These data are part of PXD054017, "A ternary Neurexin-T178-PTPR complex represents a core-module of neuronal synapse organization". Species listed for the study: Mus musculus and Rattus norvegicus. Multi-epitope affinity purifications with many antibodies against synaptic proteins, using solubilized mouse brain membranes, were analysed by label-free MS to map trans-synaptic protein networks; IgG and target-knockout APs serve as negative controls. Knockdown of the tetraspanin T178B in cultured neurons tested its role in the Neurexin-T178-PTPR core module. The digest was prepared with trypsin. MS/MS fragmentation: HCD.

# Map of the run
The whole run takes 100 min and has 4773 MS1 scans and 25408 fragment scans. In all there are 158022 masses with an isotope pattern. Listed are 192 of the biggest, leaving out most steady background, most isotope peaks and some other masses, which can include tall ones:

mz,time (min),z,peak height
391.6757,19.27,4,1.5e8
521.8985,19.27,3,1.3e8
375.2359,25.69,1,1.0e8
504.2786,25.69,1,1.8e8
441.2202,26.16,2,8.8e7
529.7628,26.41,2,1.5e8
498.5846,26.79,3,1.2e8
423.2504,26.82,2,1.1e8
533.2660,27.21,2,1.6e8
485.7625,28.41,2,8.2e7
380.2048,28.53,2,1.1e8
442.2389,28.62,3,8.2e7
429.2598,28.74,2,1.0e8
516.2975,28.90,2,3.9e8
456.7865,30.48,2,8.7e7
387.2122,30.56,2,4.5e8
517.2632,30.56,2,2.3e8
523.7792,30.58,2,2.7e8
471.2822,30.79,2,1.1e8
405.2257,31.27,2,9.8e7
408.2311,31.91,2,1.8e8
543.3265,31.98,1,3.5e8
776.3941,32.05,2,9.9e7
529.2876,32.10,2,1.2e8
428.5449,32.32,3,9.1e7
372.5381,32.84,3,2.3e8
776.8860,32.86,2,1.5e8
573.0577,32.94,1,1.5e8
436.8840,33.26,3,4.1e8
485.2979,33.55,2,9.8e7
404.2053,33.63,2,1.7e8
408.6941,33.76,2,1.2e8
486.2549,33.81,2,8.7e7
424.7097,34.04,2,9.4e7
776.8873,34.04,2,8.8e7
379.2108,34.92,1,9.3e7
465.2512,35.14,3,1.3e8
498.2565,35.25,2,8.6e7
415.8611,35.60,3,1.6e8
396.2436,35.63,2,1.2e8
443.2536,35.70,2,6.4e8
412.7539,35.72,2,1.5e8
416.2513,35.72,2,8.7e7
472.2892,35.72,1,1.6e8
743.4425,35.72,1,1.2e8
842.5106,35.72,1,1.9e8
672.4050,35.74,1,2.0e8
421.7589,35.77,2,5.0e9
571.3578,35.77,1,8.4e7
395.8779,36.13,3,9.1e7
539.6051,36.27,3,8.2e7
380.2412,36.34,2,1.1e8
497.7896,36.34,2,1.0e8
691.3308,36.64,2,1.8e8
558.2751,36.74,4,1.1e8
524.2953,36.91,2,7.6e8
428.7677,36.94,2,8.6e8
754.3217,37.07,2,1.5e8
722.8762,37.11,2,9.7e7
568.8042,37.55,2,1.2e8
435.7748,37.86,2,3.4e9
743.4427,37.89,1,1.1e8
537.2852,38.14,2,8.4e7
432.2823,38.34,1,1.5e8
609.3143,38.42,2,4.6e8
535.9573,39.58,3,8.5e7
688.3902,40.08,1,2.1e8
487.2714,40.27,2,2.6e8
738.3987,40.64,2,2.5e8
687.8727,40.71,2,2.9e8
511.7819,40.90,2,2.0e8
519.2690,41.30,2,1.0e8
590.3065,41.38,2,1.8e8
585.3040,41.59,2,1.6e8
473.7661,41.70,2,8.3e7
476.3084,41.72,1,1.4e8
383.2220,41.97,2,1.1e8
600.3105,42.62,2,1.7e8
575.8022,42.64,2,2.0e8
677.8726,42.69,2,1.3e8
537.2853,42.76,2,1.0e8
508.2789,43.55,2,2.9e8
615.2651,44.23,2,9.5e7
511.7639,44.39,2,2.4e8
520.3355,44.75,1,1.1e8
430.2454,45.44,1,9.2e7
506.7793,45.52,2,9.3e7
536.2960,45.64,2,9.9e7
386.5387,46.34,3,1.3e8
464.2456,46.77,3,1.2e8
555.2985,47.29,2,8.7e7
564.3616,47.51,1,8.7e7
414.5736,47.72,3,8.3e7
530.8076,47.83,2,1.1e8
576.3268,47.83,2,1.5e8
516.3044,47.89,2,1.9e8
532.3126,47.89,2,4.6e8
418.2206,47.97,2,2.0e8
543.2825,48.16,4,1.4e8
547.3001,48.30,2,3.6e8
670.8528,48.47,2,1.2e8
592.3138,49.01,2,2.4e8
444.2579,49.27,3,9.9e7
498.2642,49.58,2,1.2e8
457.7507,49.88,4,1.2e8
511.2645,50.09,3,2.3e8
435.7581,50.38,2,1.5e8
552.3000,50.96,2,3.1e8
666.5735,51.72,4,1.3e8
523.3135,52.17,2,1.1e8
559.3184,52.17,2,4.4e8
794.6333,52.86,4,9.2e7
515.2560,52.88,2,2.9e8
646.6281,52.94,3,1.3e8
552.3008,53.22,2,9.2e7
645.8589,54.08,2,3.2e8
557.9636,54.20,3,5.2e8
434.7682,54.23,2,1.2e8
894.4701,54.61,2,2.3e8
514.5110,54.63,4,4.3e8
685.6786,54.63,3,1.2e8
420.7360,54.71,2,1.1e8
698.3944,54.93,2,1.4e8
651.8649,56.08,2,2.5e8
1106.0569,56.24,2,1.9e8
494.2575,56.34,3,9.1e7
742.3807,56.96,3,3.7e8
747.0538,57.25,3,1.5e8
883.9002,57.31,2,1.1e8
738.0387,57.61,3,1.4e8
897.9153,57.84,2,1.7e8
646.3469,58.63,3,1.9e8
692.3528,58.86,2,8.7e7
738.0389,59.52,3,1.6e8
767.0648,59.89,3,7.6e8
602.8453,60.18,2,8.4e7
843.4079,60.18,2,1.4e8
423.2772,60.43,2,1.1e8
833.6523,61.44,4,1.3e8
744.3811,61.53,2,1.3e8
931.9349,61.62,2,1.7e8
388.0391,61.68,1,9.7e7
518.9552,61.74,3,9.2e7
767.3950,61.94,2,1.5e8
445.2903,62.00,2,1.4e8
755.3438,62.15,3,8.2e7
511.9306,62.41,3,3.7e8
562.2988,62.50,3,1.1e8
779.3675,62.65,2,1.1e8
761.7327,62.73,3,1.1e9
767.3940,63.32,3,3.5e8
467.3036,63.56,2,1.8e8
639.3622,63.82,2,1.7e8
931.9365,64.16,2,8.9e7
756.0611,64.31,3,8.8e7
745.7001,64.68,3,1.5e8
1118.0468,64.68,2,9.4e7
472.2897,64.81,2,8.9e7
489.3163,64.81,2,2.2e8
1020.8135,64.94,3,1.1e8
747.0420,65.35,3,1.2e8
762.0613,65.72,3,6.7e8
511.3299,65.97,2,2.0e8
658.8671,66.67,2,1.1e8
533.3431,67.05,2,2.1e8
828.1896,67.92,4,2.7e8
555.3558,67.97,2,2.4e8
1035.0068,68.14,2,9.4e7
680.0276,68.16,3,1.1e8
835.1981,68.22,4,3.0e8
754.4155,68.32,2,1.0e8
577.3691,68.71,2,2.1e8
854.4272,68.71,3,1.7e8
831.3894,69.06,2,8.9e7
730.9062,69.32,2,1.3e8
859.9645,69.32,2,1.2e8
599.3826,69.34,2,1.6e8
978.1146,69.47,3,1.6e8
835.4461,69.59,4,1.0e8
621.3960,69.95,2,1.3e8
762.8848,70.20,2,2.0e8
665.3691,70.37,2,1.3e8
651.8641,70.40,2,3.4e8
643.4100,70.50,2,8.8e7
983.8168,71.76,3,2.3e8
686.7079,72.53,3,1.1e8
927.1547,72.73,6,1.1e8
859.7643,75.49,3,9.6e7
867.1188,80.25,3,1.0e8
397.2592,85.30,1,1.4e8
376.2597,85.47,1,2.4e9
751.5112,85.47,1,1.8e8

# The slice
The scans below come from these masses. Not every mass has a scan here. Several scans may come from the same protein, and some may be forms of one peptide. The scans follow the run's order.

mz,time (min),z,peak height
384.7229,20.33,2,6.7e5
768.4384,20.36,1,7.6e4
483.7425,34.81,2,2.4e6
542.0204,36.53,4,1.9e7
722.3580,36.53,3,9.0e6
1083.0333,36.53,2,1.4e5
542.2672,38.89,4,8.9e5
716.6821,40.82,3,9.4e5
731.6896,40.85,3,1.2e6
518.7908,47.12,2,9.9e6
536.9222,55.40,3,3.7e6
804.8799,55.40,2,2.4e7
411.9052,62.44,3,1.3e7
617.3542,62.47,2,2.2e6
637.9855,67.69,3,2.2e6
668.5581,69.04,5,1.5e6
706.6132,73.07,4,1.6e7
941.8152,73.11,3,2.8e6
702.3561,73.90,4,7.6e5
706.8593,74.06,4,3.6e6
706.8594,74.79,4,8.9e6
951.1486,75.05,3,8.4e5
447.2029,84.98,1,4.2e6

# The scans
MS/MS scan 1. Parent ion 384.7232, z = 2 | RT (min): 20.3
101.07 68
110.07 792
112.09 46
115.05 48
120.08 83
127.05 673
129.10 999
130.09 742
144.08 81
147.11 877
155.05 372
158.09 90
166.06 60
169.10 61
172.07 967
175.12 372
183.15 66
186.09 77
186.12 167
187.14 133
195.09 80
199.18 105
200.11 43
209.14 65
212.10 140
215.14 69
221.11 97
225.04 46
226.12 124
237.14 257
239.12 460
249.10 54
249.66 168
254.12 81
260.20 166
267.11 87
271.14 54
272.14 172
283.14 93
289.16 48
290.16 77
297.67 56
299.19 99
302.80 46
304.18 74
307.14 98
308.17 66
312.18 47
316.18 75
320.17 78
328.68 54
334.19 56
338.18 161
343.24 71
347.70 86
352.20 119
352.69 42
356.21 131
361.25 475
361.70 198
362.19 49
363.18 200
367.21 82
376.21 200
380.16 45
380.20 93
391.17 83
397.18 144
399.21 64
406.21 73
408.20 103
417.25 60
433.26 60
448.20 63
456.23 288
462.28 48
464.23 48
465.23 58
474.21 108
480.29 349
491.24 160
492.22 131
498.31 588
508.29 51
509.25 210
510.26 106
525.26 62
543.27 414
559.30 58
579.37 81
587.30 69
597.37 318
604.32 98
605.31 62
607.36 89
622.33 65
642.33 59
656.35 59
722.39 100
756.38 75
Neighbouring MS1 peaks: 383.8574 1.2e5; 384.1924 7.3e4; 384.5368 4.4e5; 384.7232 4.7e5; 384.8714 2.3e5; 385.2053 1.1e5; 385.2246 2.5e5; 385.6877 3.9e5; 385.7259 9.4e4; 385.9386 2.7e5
Labelled peaks:
147.11	y1
260.20	y2
361.25	y3
498.31	y4
249.66	y4++
597.37	y5
299.19	y5++
356.21	y6++
172.07	b2
271.14	b3
408.20	b4
509.25	b5
622.33	b6
129.10	y1-H2O
130.09	y1-NH3
343.24	y3-H2O
480.29	y4-H2O
579.37	y5-H2O
347.70	y6-NH3++
155.05	b2-NH3
254.12	b3-NH3
391.17	b4-NH3
491.24	b5-H2O
492.22	b5-NH3
604.32	b6-H2O
605.31	b6-NH3
144.08	a2
380.20	a4
376.21	prec-NH3++
187.14	int TL-CO
209.14	int VH-CO
215.14	int TL
221.11	int HT-H2O
237.14	int VH
239.12	int HT
320.17	int VHT-H2O
334.19	int HTL-H2O
338.18	int VHT
352.20	int HTL
110.07	immonium H
Putative peptide: GNVHTLK
Certainty: 99%
Protein: Neurexin-2 (Nrxn2, Q63374, Rattus norvegicus)

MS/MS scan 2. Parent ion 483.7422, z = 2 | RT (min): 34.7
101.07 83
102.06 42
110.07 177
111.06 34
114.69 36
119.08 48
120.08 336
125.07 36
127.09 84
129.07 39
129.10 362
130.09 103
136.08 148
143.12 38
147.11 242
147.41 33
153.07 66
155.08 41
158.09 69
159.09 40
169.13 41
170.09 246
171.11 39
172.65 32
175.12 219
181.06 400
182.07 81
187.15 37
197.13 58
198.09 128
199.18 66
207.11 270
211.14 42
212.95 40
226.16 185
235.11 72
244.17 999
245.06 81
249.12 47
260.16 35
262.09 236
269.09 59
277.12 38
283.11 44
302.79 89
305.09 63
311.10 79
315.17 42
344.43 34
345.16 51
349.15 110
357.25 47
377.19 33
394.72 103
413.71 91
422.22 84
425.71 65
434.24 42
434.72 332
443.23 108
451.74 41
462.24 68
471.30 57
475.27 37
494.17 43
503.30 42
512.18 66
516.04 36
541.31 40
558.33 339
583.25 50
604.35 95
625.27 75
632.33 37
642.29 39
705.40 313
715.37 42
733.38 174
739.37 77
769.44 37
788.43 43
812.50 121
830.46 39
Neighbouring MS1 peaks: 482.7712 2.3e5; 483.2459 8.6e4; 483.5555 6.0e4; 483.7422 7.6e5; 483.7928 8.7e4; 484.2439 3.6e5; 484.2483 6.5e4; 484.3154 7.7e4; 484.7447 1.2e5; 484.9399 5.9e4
Labelled peaks:
147.11	y1
244.17	y2
357.25	y3
471.30	y4
558.33	y5
705.40	y6
262.09	b2
129.10	y1-H2O
130.09	y1-NH3
226.16	y2-H2O
541.31	y5-NH3
198.09	b2-CH4SO
245.06	b2-NH3
451.74	prec-CH4SO++
349.15	int FSN
120.08	immonium F
Putative peptide: NM(+15.99)FSNLPK
Certainty: 99%
Protein: Neurexin-2 (Nrxn2, Q63374, Rattus norvegicus)

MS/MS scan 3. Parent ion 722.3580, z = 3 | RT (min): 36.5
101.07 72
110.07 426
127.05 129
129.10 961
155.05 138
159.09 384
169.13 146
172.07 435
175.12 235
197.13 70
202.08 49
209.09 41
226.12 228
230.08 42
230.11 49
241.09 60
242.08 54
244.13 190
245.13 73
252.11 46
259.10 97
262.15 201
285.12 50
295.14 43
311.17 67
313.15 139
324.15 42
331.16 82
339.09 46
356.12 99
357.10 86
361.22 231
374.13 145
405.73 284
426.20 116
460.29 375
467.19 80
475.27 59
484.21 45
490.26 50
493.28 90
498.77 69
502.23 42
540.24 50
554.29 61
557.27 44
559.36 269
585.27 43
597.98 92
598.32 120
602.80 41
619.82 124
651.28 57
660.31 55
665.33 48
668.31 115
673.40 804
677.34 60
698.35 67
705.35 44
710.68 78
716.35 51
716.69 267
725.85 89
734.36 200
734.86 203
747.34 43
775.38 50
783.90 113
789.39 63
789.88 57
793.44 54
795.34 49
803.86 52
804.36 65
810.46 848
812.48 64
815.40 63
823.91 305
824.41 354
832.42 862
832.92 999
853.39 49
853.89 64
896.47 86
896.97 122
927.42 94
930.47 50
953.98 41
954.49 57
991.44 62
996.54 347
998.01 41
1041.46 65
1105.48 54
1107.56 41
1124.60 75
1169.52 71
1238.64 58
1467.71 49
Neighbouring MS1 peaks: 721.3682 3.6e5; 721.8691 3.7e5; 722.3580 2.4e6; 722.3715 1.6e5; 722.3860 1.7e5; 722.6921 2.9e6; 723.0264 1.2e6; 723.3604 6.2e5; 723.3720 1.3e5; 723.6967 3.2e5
Labelled peaks:
175.12	y1
262.15	y2
361.22	y3
460.29	y4
559.36	y5
673.40	y6
810.46	y7
405.73	y7++
996.54	y8
498.77	y8++
1124.60	y9
1238.64	y10
619.82	y10++
677.34	y11++
1467.71	y12
734.36	y12++
783.90	y13++
832.42	y14++
896.47	y15++
953.98	y16++
172.07	b2
259.10	b3
374.13	b4
502.23	b5
698.35	b7
927.42	b9
1041.46	b10
1169.52	b11
585.27	b11++
803.86	b14++
853.39	b15++
245.13	y2-NH3
793.44	y7-NH3
490.26	y8-NH3++
554.29	y9-NH3++
725.85	y12-NH3++
775.38	y13-NH3++
823.91	y14-NH3++
155.05	b2-NH3
241.09	b3-H2O
242.08	b3-NH3
356.12	b4-H2O
357.10	b4-NH3
484.21	b5-H2O
795.34	b14-NH3++
716.35	prec-H2O+++
716.69	prec-NH3+++
169.13	int PV-CO
197.13	int PV
202.08	int NS
230.08	int ND
244.13	int DK
252.11	int HN
311.17	int PVN
313.15	int SDK-H2O
324.15	int WH
331.16	int SDK
426.20	int PVND
540.24	int PVNDN
101.07	immonium Q
110.07	immonium H
159.09	immonium W
734.86	y12++ 13C
804.36	b14++ 13C
824.41	y14-NH3++ 13C
832.92	y14++ 13C
853.89	b15++ 13C
896.97	y15++ 13C
954.49	y16++ 13C
Putative peptide: GNSDKPVNDNQWHNVVVSR
Certainty: 99%
Protein: Neurexin-2 (Nrxn2, Q63374, Rattus norvegicus)

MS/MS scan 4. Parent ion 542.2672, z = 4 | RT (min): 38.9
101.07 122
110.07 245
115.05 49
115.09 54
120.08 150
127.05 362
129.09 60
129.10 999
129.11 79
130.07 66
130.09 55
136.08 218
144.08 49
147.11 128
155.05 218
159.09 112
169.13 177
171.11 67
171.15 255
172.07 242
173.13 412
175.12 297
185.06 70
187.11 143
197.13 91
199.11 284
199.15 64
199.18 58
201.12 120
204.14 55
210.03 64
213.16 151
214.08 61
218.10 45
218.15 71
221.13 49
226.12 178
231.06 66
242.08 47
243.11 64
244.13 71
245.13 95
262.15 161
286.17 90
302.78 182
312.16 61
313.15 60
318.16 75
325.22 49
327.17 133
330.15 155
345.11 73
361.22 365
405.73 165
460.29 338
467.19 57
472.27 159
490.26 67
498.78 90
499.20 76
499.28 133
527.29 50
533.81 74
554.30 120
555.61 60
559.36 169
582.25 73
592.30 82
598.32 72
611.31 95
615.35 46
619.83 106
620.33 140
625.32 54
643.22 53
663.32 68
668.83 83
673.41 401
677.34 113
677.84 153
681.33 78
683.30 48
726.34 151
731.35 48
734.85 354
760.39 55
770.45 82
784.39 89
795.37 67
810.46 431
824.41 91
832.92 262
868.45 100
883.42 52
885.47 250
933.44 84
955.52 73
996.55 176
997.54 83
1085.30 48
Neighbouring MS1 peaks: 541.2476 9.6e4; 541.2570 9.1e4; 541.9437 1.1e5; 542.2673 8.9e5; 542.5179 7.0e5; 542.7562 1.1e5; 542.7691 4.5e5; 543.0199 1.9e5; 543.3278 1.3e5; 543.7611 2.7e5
Compared with scan 3, this peptide measures about 0.99 Da heavier. The peaks in common include scan 3's y5, y6, y7, y7++, y8, y8++, y10++ and y11++. Moved by the same mass, divided by the ion's charge: scan 3's y12++ to 734.85, y13++ to 784.39, y14++ to 832.92.
Labelled peaks:
175.12	y1
262.15	y2
361.22	y3
460.29	y4
559.36	y5
673.41	y6
810.46	y7
405.73	y7++
996.55	y8
498.78	y8++
619.83	y10++
677.34	y11++
734.85	y12++
784.39	y13++
832.92	y14++
555.61	y14+++
598.32	y15+++
172.07	b2
245.13	y2-NH3
490.26	y8-NH3++
554.30	y9-NH3++
611.31	y10-NH3++
668.83	y11-NH3++
726.34	y12-NH3++
824.41	y14-NH3++
155.05	b2-NH3
242.08	b3-NH3
582.25	b6-NH3
681.33	b7-NH3
795.37	b8-H2O
144.08	a2
169.13	int PV-CO
171.15	int VV-CO
187.11	int VS
197.13	int PV
199.15	int VV
231.06	int N(+0.98)D
243.11	int NQ
244.13	int DK
312.16	int PVN(+0.98)
325.22	int KPV
345.11	int N(+0.98)DN
101.07	immonium Q
110.07	immonium H
129.11	immonium R
159.09	immonium W
620.33	y10++ 13C
677.84	y11++ 13C
Putative peptide: GNSDKPVN(+0.98)DNQWHNVVVSR
Certainty: 65%
Other candidates: GNSDKPVNDN(+0.98)QWHNVVVSR (confidence 25%); GNSDKPVNDNQ(+0.98)WHNVVVSR (confidence 10%)
Same sequence; the site is what is uncertain.
Protein: Neurexin-2 (Nrxn2, Q63374, Rattus norvegicus)

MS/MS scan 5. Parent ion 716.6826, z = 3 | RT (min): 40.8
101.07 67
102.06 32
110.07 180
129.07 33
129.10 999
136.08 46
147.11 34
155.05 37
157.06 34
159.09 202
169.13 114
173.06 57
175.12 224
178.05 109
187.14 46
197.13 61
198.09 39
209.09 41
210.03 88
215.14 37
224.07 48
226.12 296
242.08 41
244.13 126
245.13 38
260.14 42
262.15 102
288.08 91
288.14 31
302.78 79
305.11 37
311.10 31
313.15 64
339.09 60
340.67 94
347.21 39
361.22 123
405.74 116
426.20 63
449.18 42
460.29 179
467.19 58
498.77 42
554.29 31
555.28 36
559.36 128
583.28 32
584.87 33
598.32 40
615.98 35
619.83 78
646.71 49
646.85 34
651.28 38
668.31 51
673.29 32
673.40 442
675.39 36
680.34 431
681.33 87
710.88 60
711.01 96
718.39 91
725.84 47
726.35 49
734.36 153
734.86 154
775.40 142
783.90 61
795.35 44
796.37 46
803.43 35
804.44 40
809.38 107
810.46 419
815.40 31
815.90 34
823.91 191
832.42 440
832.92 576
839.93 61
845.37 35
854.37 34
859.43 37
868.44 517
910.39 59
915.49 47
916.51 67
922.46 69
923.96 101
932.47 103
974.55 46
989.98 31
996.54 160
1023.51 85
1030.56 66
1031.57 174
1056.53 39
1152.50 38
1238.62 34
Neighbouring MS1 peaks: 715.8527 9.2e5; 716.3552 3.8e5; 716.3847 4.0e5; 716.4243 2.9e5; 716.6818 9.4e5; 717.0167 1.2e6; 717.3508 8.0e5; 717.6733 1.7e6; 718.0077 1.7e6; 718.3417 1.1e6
Against scan 3, this peptide measures about 17.03 Da lighter. Recurring here: scan 3's y7, y7++, y8, y8++, y10++, y12++, y13++ and y14++. Shifted by that mass: scan 3's b2 to 155.05, b3 to 242.08, b7 to 681.33, b9 to 910.39, b11 to 1152.50.
Labelled peaks:
175.12	y1
262.15	y2
361.22	y3
460.29	y4
559.36	y5
673.40	y6
810.46	y7
405.74	y7++
996.54	y8
498.77	y8++
619.83	y10++
734.36	y12++
783.90	y13++
832.42	y14++
155.05	b2
242.08	b3
681.33	b7
910.39	b9
1152.50	b11
795.35	b14++
245.13	y2-NH3
554.29	y9-NH3++
725.84	y12-NH3++
823.91	y14-NH3++
224.07	b3-H2O
339.09	b4-H2O
467.19	b5-H2O
711.01	prec-NH3+++
426.20	int PVND
668.31	int PVNDNQ
101.07	immonium Q
110.07	immonium H
159.09	immonium W
726.35	y12-NH3++ 13C
734.86	y12++ 13C
832.92	y14++ 13C
Putative peptide: GN(-17.03)SDKPVNDNQWHNVVVSR
Certainty: 70%
Protein: Neurexin-2 (Nrxn2, Q63374, Rattus norvegicus), if the peptide is right

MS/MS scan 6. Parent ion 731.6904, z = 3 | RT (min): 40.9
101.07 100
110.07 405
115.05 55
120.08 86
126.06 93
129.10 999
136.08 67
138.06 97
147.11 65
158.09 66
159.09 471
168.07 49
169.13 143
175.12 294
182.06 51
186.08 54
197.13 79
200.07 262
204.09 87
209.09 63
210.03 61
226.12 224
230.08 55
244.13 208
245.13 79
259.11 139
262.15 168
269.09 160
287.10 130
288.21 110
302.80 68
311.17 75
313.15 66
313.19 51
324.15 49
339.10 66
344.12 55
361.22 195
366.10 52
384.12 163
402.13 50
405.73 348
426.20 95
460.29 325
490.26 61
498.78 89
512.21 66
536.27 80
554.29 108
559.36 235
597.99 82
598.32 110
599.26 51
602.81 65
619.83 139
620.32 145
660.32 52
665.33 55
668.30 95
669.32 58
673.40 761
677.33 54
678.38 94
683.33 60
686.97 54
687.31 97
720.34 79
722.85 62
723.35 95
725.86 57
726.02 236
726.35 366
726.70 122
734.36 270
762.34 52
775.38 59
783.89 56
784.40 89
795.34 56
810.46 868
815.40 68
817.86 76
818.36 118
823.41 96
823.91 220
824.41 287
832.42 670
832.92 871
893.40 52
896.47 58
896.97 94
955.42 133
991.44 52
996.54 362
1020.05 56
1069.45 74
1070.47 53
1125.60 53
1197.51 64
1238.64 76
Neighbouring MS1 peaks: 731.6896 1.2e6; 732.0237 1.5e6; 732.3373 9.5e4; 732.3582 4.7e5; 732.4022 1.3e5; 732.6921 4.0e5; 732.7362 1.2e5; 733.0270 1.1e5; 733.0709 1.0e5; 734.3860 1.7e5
Compared with scan 3, the neutral mass is about 28.00 Da heavier. Recurring here: that scan's y8++, y10, y10++, y11++, y12++, y13++, y14++ and y15++. Shifted by that mass: scan 3's b2 to 200.07, b3 to 287.10, b4 to 402.13, b7 to 726.35, b9 to 955.42.
Labelled peaks:
175.12	y1
262.15	y2
361.22	y3
460.29	y4
559.36	y5
673.40	y6
810.46	y7
405.73	y7++
996.54	y8
498.78	y8++
1238.64	y10
619.83	y10++
677.33	y11++
734.36	y12++
783.89	y13++
832.42	y14++
896.47	y15++
200.07	b2
287.10	b3
402.13	b4
726.35	b7
955.42	b9
1069.45	b10
1197.51	b11
599.26	b11++
817.86	b14++
158.09	y1-NH3
245.13	y2-NH3
490.26	y8-NH3++
554.29	y9-NH3++
725.86	y12-NH3++
775.38	y13-NH3++
823.41	y14-H2O++
823.91	y14-NH3++
182.06	b2-H2O
269.09	b3-H2O
384.12	b4-H2O
512.21	b5-H2O
259.11	a3
726.02	prec-NH3+++
169.13	int PV-CO
197.13	int PV
230.08	int ND
244.13	int DK
311.17	int PVN
313.19	int NVV
324.15	int WH
344.12	int NDN
426.20	int PVND
668.30	int PVNDNQ
101.07	immonium Q
110.07	immonium H
159.09	immonium W
784.40	y13++ 13C
818.36	b14++ 13C
824.41	y14-NH3++ 13C
832.92	y14++ 13C
896.97	y15++ 13C
Putative peptide: (+27.99)-GNSDKPVNDNQWHNVVVSR
Certainty: 90%
Protein: Neurexin-2 (Nrxn2, Q63374, Rattus norvegicus)

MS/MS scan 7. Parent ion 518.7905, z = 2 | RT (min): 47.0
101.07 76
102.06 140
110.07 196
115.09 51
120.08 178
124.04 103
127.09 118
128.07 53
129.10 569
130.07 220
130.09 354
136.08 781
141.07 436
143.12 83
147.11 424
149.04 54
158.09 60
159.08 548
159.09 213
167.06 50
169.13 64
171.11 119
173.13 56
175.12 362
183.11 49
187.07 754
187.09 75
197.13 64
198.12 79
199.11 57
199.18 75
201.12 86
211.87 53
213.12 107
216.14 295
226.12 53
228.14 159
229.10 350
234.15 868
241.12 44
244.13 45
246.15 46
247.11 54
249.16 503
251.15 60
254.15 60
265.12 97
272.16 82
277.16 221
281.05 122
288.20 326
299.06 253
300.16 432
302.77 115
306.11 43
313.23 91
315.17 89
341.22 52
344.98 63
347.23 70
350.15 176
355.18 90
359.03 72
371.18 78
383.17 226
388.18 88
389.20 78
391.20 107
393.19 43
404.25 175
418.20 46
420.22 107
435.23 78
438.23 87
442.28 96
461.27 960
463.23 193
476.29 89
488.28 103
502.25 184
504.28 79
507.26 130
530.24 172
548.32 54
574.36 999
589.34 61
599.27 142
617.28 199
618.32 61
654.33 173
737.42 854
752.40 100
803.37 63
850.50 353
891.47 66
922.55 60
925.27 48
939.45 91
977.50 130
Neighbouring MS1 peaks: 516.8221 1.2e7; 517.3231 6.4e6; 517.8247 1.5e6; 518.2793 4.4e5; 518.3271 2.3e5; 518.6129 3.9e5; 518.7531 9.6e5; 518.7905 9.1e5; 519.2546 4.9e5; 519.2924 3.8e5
Labelled peaks:
147.11	y1
234.15	y2
347.23	y3
404.25	y4
461.27	y5
574.36	y6
737.42	y7
850.50	y8
187.07	b2
300.16	b3
129.10	y1-H2O
130.09	y1-NH3
216.14	y2-H2O
159.08	a2
272.16	a3
143.12	int IG-CO
171.11	int IG
173.13	int LS-CO
183.11	int LS-H2O
201.12	int LS
228.14	int IGG
249.16	int LY-CO
277.16	int LY
315.17	int GGLS
341.22	int IGGL
391.20	int YIGG
102.06	immonium E
136.08	immonium Y
Putative peptide: GELYIGGLSK
Certainty: 99%
Protein: Neurexin-2 (Nrxn2, Q63374, Rattus norvegicus)

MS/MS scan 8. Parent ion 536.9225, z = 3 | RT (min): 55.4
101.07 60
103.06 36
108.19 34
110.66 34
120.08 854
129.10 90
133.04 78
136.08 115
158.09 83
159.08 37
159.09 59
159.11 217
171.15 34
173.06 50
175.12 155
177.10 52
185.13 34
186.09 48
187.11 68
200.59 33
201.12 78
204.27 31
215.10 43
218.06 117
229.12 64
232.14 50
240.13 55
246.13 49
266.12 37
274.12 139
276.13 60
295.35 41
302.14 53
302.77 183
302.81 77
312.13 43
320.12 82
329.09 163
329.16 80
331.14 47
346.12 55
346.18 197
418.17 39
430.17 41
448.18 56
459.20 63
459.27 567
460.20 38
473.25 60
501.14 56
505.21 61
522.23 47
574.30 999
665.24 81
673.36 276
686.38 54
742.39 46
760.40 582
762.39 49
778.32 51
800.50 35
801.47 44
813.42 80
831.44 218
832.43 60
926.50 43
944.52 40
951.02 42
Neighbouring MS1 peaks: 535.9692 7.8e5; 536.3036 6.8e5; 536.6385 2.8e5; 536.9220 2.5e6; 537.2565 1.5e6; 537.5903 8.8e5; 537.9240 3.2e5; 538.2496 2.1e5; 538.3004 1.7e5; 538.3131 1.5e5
Labelled peaks:
175.12	y1
232.14	y2
346.18	y3
459.27	y4
574.30	y5
673.36	y6
760.40	y7
831.44	y8
944.52	y9
173.06	b2
320.12	b3
448.18	b4
505.21	b5
665.24	b6
778.32	b7
158.09	y1-NH3
329.16	y3-NH3
742.39	y7-H2O
813.42	y8-H2O
926.50	y9-H2O
430.17	b4-H2O
159.08	int AS
159.11	int SV-CO
185.13	int LA
186.09	int QG
187.11	int SV
201.12	int DL-CO
215.10	int VD
218.06	int GC(+57.02)
229.12	int DL
276.13	int FQ
331.14	int GC(+57.02)L
346.12	int QGC(+57.02)
459.20	int QGC(+57.02)L
101.07	immonium Q
120.08	immonium F
133.04	immonium C(cam)
Putative peptide: DGFQGC(+57.02)LASVDLNGR
Certainty: 99%
Protein: Neurexin-2 (Nrxn2, Q63374, Rattus norvegicus) (or a close relative)

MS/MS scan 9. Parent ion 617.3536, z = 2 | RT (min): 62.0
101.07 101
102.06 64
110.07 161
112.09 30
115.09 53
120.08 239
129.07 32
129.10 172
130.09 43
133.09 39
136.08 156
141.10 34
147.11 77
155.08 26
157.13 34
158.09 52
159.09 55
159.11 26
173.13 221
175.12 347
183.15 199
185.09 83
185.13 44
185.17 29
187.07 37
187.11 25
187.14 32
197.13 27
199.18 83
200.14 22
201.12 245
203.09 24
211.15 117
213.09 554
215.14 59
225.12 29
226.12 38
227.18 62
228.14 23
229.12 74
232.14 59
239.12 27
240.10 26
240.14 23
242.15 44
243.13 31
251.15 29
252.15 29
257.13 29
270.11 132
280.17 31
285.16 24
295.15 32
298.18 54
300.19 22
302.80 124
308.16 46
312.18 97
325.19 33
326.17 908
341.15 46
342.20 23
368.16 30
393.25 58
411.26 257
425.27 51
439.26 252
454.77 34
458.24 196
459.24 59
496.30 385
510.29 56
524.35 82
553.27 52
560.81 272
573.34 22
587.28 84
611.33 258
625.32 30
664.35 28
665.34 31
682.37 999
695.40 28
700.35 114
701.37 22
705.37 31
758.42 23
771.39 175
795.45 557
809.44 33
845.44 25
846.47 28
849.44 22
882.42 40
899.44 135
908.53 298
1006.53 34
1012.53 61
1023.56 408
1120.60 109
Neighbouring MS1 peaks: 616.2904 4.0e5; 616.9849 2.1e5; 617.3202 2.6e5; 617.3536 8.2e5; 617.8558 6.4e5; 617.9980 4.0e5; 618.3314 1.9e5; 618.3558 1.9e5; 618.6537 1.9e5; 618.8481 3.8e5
Labelled peaks:
175.12	y1
312.18	y2
425.27	y3
496.30	y4
611.33	y5
682.37	y6
795.45	y7
908.53	y8
454.77	y8++
1023.56	y9
1120.60	y10
560.81	y10++
211.15	b2
326.17	b3
439.26	b4
809.44	b8
158.09	y1-NH3
295.15	y2-NH3
664.35	y6-H2O
665.34	y6-NH3
1006.53	y9-NH3
308.16	b3-H2O
183.15	a2
298.18	a3
411.26	a4
157.13	int IA-CO
185.09	int PD-CO
185.13	int IA
187.07	int AD
199.18	int LI-CO
201.12	int DL-CO
213.09	int PD
227.18	int LI
229.12	int DL
251.15	int LH
342.20	int DLI
510.29	int PDLIA
625.32	int PDLIAD
110.07	immonium H
112.09	immonium R-NH3
Putative peptide: LPDLIADALHR
Certainty: 99%
Protein: Neurexin-2 (Nrxn2, Q63374, Rattus norvegicus)

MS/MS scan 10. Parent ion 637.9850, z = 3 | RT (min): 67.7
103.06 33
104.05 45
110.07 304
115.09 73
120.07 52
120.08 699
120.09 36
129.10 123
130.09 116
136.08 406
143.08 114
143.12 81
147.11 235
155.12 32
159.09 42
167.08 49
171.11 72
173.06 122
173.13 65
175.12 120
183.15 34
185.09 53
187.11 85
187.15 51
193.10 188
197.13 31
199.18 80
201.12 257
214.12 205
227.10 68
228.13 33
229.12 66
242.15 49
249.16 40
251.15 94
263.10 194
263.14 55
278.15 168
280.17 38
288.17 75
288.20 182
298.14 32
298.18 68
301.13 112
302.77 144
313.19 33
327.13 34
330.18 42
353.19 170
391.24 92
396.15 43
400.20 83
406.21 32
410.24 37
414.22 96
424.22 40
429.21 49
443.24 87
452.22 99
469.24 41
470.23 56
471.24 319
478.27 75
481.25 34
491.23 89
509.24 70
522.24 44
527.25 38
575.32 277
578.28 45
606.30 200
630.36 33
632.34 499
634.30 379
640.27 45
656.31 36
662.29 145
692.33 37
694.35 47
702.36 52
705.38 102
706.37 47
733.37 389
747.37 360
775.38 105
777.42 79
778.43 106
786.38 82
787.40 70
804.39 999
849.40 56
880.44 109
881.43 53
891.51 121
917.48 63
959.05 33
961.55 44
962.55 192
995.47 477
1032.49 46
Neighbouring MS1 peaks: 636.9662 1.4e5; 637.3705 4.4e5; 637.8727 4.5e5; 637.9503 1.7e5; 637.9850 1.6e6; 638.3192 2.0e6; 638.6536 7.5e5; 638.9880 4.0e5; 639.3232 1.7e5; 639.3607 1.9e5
Labelled peaks:
147.11	y1
278.15	y2
391.24	y3
478.27	y4
575.32	y5
288.17	y5++
632.34	y6
747.37	y7
804.39	y8
917.48	y9
471.24	b4
634.30	b5
733.37	b6
880.44	b7
995.47	b8
129.10	y1-H2O
130.09	y1-NH3
786.38	y8-H2O
193.10	a2
443.24	a4
606.30	a5
705.38	a6
143.12	int LG-CO
167.08	int PS-H2O
171.11	int LG
173.06	int GN(+0.98)
173.13	int SL-CO
185.09	int PS
201.12	int SL
229.12	int DL
251.15	int IH
263.10	int FD
280.17	int PSL-H2O
298.18	int PSL
301.13	int HY
327.13	int GN(+0.98)GP
400.20	int HYV
414.22	int YIH
429.21	int PSLM
104.05	immonium M
110.07	immonium H
120.08	immonium F
136.08	immonium Y
Putative peptide: GYIHYVFDLGN(+0.98)GPSLMK
Certainty: 99%
Protein: Neurexin-2 (Nrxn2, Q63374, Rattus norvegicus)

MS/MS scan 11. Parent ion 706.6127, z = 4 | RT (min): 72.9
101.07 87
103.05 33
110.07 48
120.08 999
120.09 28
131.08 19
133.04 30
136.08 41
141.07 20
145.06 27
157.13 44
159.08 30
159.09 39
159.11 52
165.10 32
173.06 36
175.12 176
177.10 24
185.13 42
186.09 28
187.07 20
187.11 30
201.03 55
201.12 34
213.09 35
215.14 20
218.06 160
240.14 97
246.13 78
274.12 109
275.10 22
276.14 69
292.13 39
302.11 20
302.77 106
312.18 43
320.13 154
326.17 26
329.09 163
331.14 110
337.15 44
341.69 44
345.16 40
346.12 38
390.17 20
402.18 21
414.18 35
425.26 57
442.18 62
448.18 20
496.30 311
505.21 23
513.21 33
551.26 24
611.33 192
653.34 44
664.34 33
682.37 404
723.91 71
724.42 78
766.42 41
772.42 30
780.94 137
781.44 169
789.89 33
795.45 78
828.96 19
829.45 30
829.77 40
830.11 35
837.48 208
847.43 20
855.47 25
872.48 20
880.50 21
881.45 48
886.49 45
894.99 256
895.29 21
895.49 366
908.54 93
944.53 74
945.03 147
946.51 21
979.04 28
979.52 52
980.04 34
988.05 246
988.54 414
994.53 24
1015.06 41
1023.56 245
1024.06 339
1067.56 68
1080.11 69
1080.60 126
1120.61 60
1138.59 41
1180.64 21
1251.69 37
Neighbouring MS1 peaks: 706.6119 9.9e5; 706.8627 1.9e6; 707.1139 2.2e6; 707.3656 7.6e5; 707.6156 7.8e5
Relative to scan 8, the neutral mass is about 1214.68 Da heavier. The peaks in common include that scan's b2, b3, b4, b5 and y1.
Labelled peaks:
175.12	y1
312.18	y2
425.26	y3
496.30	y4
611.33	y5
682.37	y6
341.69	y6++
795.45	y7
908.54	y8
1023.56	y9
1120.61	y10
723.91	y13++
780.94	y14++
837.48	y15++
894.99	y16++
944.53	y17++
988.05	y18++
1080.11	y20++
173.06	b2
320.13	b3
448.18	b4
505.21	b5
664.34	y6-H2O
772.42	y14-NH3++
828.96	y15-NH3++
886.49	y16-NH3++
979.04	y18-H2O++
979.52	y18-NH3++
1015.06	y19-NH3++
302.11	b3-H2O
145.06	a2
292.13	a3
131.08	int AS-CO
141.07	int AS-H2O
157.13	int LA-CO
159.08	int AS
159.11	int SV-CO
185.13	int LA
186.09	int QG
187.07	int AD
187.11	int SV
213.09	int PD
218.06	int GC(+57.02)
246.13	int C(+57.02)L-CO
274.12	int C(+57.02)L
276.14	int FQ
326.17	int LPD
331.14	int GC(+57.02)L
345.16	int C(+57.02)LA
346.12	int QGC(+57.02)
402.18	int GC(+57.02)LA
101.07	immonium Q
110.07	immonium H
120.08	immonium F
133.04	immonium C(cam)
724.42	y13++ 13C
781.44	y14++ 13C
895.49	y16++ 13C
945.03	y17++ 13C
988.54	y18++ 13C
Putative peptide: DGFQGC(+57.02)LASVDLNGRLPDLIADALHR
Certainty: 99%
Protein: Neurexin-2 (Nrxn2, Q63374, Rattus norvegicus)

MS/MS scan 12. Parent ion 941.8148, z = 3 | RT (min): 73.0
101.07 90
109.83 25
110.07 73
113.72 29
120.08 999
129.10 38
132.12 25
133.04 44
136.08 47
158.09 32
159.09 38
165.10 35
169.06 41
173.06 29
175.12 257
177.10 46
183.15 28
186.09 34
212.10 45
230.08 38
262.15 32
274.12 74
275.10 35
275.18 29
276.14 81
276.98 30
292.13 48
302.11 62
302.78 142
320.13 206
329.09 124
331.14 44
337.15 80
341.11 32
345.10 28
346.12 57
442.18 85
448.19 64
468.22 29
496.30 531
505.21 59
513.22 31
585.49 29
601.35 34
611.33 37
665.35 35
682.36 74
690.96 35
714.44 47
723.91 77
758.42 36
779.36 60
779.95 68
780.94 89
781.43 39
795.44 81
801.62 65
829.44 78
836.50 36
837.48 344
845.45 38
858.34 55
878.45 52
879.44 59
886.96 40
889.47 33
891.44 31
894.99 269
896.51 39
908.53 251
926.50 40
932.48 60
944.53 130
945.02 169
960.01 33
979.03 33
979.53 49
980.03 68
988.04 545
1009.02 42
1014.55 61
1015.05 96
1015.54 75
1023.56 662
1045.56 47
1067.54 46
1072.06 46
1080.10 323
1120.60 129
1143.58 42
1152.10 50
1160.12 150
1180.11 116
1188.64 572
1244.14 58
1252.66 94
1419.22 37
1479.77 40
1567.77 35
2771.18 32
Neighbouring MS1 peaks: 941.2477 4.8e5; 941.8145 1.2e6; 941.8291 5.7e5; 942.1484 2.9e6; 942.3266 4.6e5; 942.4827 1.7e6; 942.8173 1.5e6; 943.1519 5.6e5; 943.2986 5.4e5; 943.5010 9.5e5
The same neutral mass as scan 11, at another charge and at about the same time. The peaks in common include that scan's y10, y13++, y14++, y15++, y16++, y17++, y18++ and y20++.
Labelled peaks:
175.12	y1
496.30	y4
611.33	y5
682.36	y6
795.44	y7
908.53	y8
1023.56	y9
1120.60	y10
723.91	y13++
780.94	y14++
837.48	y15++
894.99	y16++
944.53	y17++
988.04	y18++
1080.10	y20++
1160.12	y21++
1188.64	y22++
1252.66	y23++
173.06	b2
320.13	b3
448.19	b4
505.21	b5
158.09	y1-NH3
665.35	y6-NH3
979.03	y18-H2O++
979.53	y18-NH3++
1014.55	y19-H2O++
1015.05	y19-NH3++
1180.11	y22-NH3++
1244.14	y23-NH3++
302.11	b3-H2O
292.13	a3
186.09	int QG
276.14	int FQ
331.14	int GC(+57.02)L
346.12	int QGC(+57.02)
101.07	immonium Q
110.07	immonium H
120.08	immonium F
133.04	immonium C(cam)
945.02	y17++ 13C
980.03	y18-NH3++ 13C
Putative peptide: DGFQGC(+57.02)LASVDLNGRLPDLIADALHR
Certainty: 99%
Protein: Neurexin-2 (Nrxn2, Q63374, Rattus norvegicus)

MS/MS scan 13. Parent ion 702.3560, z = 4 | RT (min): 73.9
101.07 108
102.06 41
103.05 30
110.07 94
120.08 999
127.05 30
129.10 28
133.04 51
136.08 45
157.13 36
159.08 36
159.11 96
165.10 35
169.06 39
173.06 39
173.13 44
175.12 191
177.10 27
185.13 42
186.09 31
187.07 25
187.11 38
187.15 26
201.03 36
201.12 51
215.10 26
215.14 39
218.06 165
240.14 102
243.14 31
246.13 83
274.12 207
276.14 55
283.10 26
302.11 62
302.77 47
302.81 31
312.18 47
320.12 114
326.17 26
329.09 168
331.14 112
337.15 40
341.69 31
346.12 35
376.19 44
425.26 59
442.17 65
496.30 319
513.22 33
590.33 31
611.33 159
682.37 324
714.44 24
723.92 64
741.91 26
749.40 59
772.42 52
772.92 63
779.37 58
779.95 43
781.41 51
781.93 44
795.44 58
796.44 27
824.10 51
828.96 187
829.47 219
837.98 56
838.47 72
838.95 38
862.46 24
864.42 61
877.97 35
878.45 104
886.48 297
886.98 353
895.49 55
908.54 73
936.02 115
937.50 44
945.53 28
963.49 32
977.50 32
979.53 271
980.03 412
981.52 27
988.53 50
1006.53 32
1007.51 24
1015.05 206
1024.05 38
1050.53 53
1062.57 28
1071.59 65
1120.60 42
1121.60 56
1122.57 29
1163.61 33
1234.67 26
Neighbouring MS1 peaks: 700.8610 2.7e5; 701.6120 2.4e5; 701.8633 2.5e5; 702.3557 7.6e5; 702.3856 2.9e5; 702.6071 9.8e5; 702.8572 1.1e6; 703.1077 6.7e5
Relative to scan 11, the neutral mass is about 17.03 Da lighter. Shared peaks include scan 11's y3, y4, y5, y6, y6++, y7, y8 and y13++. Moved by the same mass, divided by the ion's charge: scan 11's y14++ to 772.42, y15++ to 828.96, y16++ to 886.48, y17++ to 936.02, y18++ to 979.53.
Labelled peaks:
175.12	y1
312.18	y2
425.26	y3
496.30	y4
611.33	y5
682.37	y6
341.69	y6++
795.44	y7
908.54	y8
723.92	y13++
772.42	y14++
828.96	y15++
886.48	y16++
936.02	y17++
979.53	y18++
1015.05	y19++
1071.59	y20++
173.06	b2
320.12	b3
1006.53	y9-NH3
877.97	y16-NH3++
1062.57	y20-H2O++
157.13	int LA-CO
159.08	int AS
159.11	int SV-CO
185.13	int LA
186.09	int QG
187.07	int AD
187.11	int SV
215.10	int VD
218.06	int GC(+57.02)
246.13	int C(+57.02)L-CO
274.12	int C(+57.02)L
276.14	int FQ
326.17	int LPD
331.14	int GC(+57.02)L
346.12	int QGC(+57.02)
101.07	immonium Q
110.07	immonium H
120.08	immonium F
133.04	immonium C(cam)
772.92	y14++ 13C
829.47	y15++ 13C
886.98	y16++ 13C
980.03	y18++ 13C
Putative peptide: DGFQGC(+57.02)LASVDLN(-17.03)GRLPDLIADALHR
Certainty: 75%
Protein: Neurexin-2 (Nrxn2, Q63374, Rattus norvegicus), if the peptide is right

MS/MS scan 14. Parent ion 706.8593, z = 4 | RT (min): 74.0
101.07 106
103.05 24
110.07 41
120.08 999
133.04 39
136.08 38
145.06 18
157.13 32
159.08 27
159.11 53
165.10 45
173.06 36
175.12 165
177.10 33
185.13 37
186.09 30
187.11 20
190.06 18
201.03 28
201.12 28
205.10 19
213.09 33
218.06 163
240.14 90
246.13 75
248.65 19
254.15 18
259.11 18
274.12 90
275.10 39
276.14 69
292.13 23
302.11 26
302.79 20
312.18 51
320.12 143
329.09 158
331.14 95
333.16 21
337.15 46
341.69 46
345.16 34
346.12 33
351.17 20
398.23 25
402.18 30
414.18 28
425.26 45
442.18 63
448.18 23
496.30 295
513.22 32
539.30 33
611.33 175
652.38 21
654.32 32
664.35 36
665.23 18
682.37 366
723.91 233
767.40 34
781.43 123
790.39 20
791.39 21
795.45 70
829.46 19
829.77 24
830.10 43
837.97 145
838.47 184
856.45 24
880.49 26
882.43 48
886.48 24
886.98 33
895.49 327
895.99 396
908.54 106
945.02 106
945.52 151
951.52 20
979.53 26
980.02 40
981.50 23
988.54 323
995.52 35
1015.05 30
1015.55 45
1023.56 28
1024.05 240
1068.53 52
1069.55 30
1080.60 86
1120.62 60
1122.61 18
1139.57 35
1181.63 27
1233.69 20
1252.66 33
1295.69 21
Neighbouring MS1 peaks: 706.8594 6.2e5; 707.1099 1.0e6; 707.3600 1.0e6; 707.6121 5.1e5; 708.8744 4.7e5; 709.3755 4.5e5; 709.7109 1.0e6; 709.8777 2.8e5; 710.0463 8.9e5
Compared with scan 12, this peptide measures about 0.99 Da heavier. Shared peaks include that scan's y4, y5, y6, y7, y8, y9, y10 and y13++. Shifted by that mass, divided by the ion's charge: scan 12's y14++ to 781.43, y15++ to 837.97, y16++ to 895.49, y17++ to 945.02, y18++ to 988.54.
Labelled peaks:
175.12	y1
312.18	y2
425.26	y3
496.30	y4
248.65	y4++
611.33	y5
682.37	y6
341.69	y6++
795.45	y7
398.23	y7++
908.54	y8
1023.56	y9
1120.62	y10
1233.69	y11
723.91	y13++
781.43	y14++
837.97	y15++
895.49	y16++
945.02	y17++
988.54	y18++
1024.05	y19++
1080.60	y20++
173.06	b2
320.12	b3
448.18	b4
829.46	y15-NH3++
886.48	y16-H2O++
886.98	y16-NH3++
979.53	y18-H2O++
980.02	y18-NH3++
1015.05	y19-H2O++
1015.55	y19-NH3++
302.11	b3-H2O
145.06	a2
292.13	a3
157.13	int LA-CO
159.08	int AS
159.11	int SV-CO
177.10	int GF-CO
185.13	int LA
186.09	int QG
187.11	int SV
190.06	int GC(+57.02)-CO
205.10	int GF
213.09	int PD
218.06	int GC(+57.02)
246.13	int C(+57.02)L-CO
274.12	int C(+57.02)L
276.14	int FQ
331.14	int GC(+57.02)L
333.16	int GFQ
345.16	int C(+57.02)LA
346.12	int QGC(+57.02)
402.18	int GC(+57.02)LA
101.07	immonium Q
110.07	immonium H
120.08	immonium F
133.04	immonium C(cam)
838.47	y15++ 13C
895.99	y16++ 13C
945.52	y17++ 13C
Putative peptide: DGFQGC(+57.02)LASVDLN(+0.98)GRLPDLIADALHR
Certainty: 99%
Protein: Neurexin-2 (Nrxn2, Q63374, Rattus norvegicus)

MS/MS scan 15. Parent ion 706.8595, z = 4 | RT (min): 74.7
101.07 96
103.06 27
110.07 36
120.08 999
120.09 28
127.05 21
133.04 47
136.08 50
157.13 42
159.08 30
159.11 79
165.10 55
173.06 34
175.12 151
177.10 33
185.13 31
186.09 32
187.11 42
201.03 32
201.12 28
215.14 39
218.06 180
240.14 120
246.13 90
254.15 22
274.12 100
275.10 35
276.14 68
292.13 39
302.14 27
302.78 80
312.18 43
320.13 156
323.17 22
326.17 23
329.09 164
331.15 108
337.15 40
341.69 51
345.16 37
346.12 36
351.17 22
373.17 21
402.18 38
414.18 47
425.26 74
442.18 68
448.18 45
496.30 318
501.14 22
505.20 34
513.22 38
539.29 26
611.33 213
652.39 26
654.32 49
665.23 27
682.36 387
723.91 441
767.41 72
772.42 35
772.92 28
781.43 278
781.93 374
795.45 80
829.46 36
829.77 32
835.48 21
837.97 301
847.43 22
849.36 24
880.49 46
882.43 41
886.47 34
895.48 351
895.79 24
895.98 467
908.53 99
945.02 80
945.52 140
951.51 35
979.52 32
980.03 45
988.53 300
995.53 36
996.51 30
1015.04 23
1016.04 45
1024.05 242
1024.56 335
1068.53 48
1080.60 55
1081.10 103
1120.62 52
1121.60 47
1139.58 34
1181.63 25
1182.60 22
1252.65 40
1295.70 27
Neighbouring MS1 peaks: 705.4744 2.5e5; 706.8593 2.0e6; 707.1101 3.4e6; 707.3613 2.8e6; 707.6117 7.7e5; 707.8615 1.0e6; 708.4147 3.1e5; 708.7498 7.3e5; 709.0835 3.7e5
Same precursor as scan 14. The peaks in common include that scan's y13++, y14++, y15++, y16++, y17++, y18++, y19++ and y20++.
Labelled peaks:
175.12	y1
312.18	y2
425.26	y3
496.30	y4
611.33	y5
682.36	y6
341.69	y6++
795.45	y7
908.53	y8
1120.62	y10
723.91	y13++
781.43	y14++
837.97	y15++
895.48	y16++
945.02	y17++
988.53	y18++
1024.05	y19++
1080.60	y20++
173.06	b2
320.13	b3
448.18	b4
505.20	b5
665.23	b6
849.36	b8
772.42	y14-H2O++
772.92	y14-NH3++
829.46	y15-NH3++
886.47	y16-H2O++
979.52	y18-H2O++
980.03	y18-NH3++
1015.04	y19-H2O++
292.13	a3
157.13	int LA-CO
159.08	int AS
159.11	int SV-CO
185.13	int LA
186.09	int QG
187.11	int SV
218.06	int GC(+57.02)
246.13	int C(+57.02)L-CO
274.12	int C(+57.02)L
276.14	int FQ
326.17	int LPD
331.15	int GC(+57.02)L
345.16	int C(+57.02)LA
346.12	int QGC(+57.02)
373.17	int ASVD
402.18	int GC(+57.02)LA
101.07	immonium Q
110.07	immonium H
120.08	immonium F
133.04	immonium C(cam)
781.93	y14++ 13C
895.98	y16++ 13C
945.52	y17++ 13C
1024.56	y19++ 13C
1081.10	y20++ 13C
Putative peptide: DGFQGC(+57.02)LASVDLN(+0.98)GRLPDLIADALHR
Certainty: 99%
Protein: Neurexin-2 (Nrxn2, Q63374, Rattus norvegicus)

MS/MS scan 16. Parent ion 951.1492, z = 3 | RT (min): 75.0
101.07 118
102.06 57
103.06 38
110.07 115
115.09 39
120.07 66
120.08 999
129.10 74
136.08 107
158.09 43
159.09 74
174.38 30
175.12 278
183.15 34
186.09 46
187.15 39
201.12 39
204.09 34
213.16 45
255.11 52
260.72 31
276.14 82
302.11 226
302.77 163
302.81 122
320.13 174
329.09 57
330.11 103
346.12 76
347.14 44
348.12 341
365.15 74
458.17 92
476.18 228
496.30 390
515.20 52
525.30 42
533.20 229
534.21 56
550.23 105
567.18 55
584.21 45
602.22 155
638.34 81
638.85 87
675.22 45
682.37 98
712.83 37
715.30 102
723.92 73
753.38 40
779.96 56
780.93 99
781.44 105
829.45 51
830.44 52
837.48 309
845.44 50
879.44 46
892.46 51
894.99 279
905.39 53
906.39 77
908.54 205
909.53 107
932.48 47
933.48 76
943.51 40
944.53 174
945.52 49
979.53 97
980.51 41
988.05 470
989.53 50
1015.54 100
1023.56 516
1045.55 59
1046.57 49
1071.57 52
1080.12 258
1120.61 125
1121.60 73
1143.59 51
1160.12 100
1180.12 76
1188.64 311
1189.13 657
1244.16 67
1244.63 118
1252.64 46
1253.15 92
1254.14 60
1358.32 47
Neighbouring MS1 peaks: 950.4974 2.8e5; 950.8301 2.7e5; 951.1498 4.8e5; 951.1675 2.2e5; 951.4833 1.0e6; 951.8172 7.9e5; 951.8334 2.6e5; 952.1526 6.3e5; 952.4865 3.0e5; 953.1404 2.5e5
Against scan 12, this peptide measures about 28.00 Da heavier. Shared peaks include scan 12's y14++, y15++, y16++, y17++, y18++, y20++, y21++ and y22++. Shifted by that mass: that scan's b3 to 348.12, b4 to 476.18, b5 to 533.20.
Labelled peaks:
175.12	y1
496.30	y4
682.37	y6
908.54	y8
1023.56	y9
1120.61	y10
723.92	y13++
780.93	y14++
837.48	y15++
894.99	y16++
944.53	y17++
988.05	y18++
1080.12	y20++
1160.12	y21++
1188.64	y22++
348.12	b3
476.18	b4
533.20	b5
158.09	y1-NH3
979.53	y18-NH3++
1180.12	y22-NH3++
1244.16	y23-NH3++
330.11	b3-H2O
458.17	b4-H2O
515.20	b5-H2O
675.22	b6-H2O
320.13	a3
186.09	int QG
276.14	int FQ
346.12	int QGC(+57.02)
101.07	immonium Q
110.07	immonium H
120.08	immonium F
781.44	y14++ 13C
1189.13	y22++ 13C
Putative peptide: (+27.99)-DGFQGC(+57.02)LASVDLNGRLPDLIADALHR
Certainty: 75%
Protein: Neurexin-2 (Nrxn2, Q63374, Rattus norvegicus), if the peptide is right

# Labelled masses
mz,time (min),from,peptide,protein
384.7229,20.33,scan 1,GNVHTLK,Nrxn2
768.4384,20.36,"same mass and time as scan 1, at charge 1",GNVHTLK,Nrxn2
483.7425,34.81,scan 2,NM(+15.99)FSNLPK,Nrxn2
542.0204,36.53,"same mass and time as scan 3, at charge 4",GNSDKPVNDNQWHNVVVSR,Nrxn2
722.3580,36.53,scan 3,GNSDKPVNDNQWHNVVVSR,Nrxn2
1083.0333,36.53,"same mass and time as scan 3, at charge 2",GNSDKPVNDNQWHNVVVSR,Nrxn2
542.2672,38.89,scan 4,GNSDKPVN(+0.98)DNQWHNVVVSR (site uncertain),Nrxn2
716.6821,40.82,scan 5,GN(-17.03)SDKPVNDNQWHNVVVSR (uncertain),"Nrxn2, if the peptide is right"
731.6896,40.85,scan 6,(+27.99)-GNSDKPVNDNQWHNVVVSR,Nrxn2
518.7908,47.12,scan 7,GELYIGGLSK,Nrxn2
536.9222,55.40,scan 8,DGFQGC(+57.02)LASVDLNGR,Nrxn2 (or a close relative)
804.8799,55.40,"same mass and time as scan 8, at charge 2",DGFQGC(+57.02)LASVDLNGR,Nrxn2 (or a close relative)
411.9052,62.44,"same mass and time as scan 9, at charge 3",LPDLIADALHR,Nrxn2
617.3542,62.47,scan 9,LPDLIADALHR,Nrxn2
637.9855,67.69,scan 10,GYIHYVFDLGN(+0.98)GPSLMK,Nrxn2
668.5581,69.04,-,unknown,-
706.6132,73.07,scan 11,DGFQGC(+57.02)LASVDLNGRLPDLIADALHR,Nrxn2
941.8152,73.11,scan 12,DGFQGC(+57.02)LASVDLNGRLPDLIADALHR,Nrxn2
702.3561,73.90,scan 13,DGFQGC(+57.02)LASVDLN(-17.03)GRLPDLIADALHR (uncertain),"Nrxn2, if the peptide is right"
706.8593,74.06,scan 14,DGFQGC(+57.02)LASVDLN(+0.98)GRLPDLIADALHR,Nrxn2
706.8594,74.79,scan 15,DGFQGC(+57.02)LASVDLN(+0.98)GRLPDLIADALHR,Nrxn2
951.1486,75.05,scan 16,(+27.99)-DGFQGC(+57.02)LASVDLNGRLPDLIADALHR (uncertain),"Nrxn2, if the peptide is right"
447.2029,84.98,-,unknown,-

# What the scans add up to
- Scans 1, 2, 3, 4, 6, 7, 8, 9, 10, 11, 12, 14 and 15: 8 peptides of Neurexin-2 (Nrxn2, Q63374, Rattus norvegicus). These scans cover residues 976-1011, 1014-1020, 1040-1057 and 1063-1088 of its 1715 residues. 1 of the peptides could also come from a close relative. Scans 5, 13 and 16 may belong here too.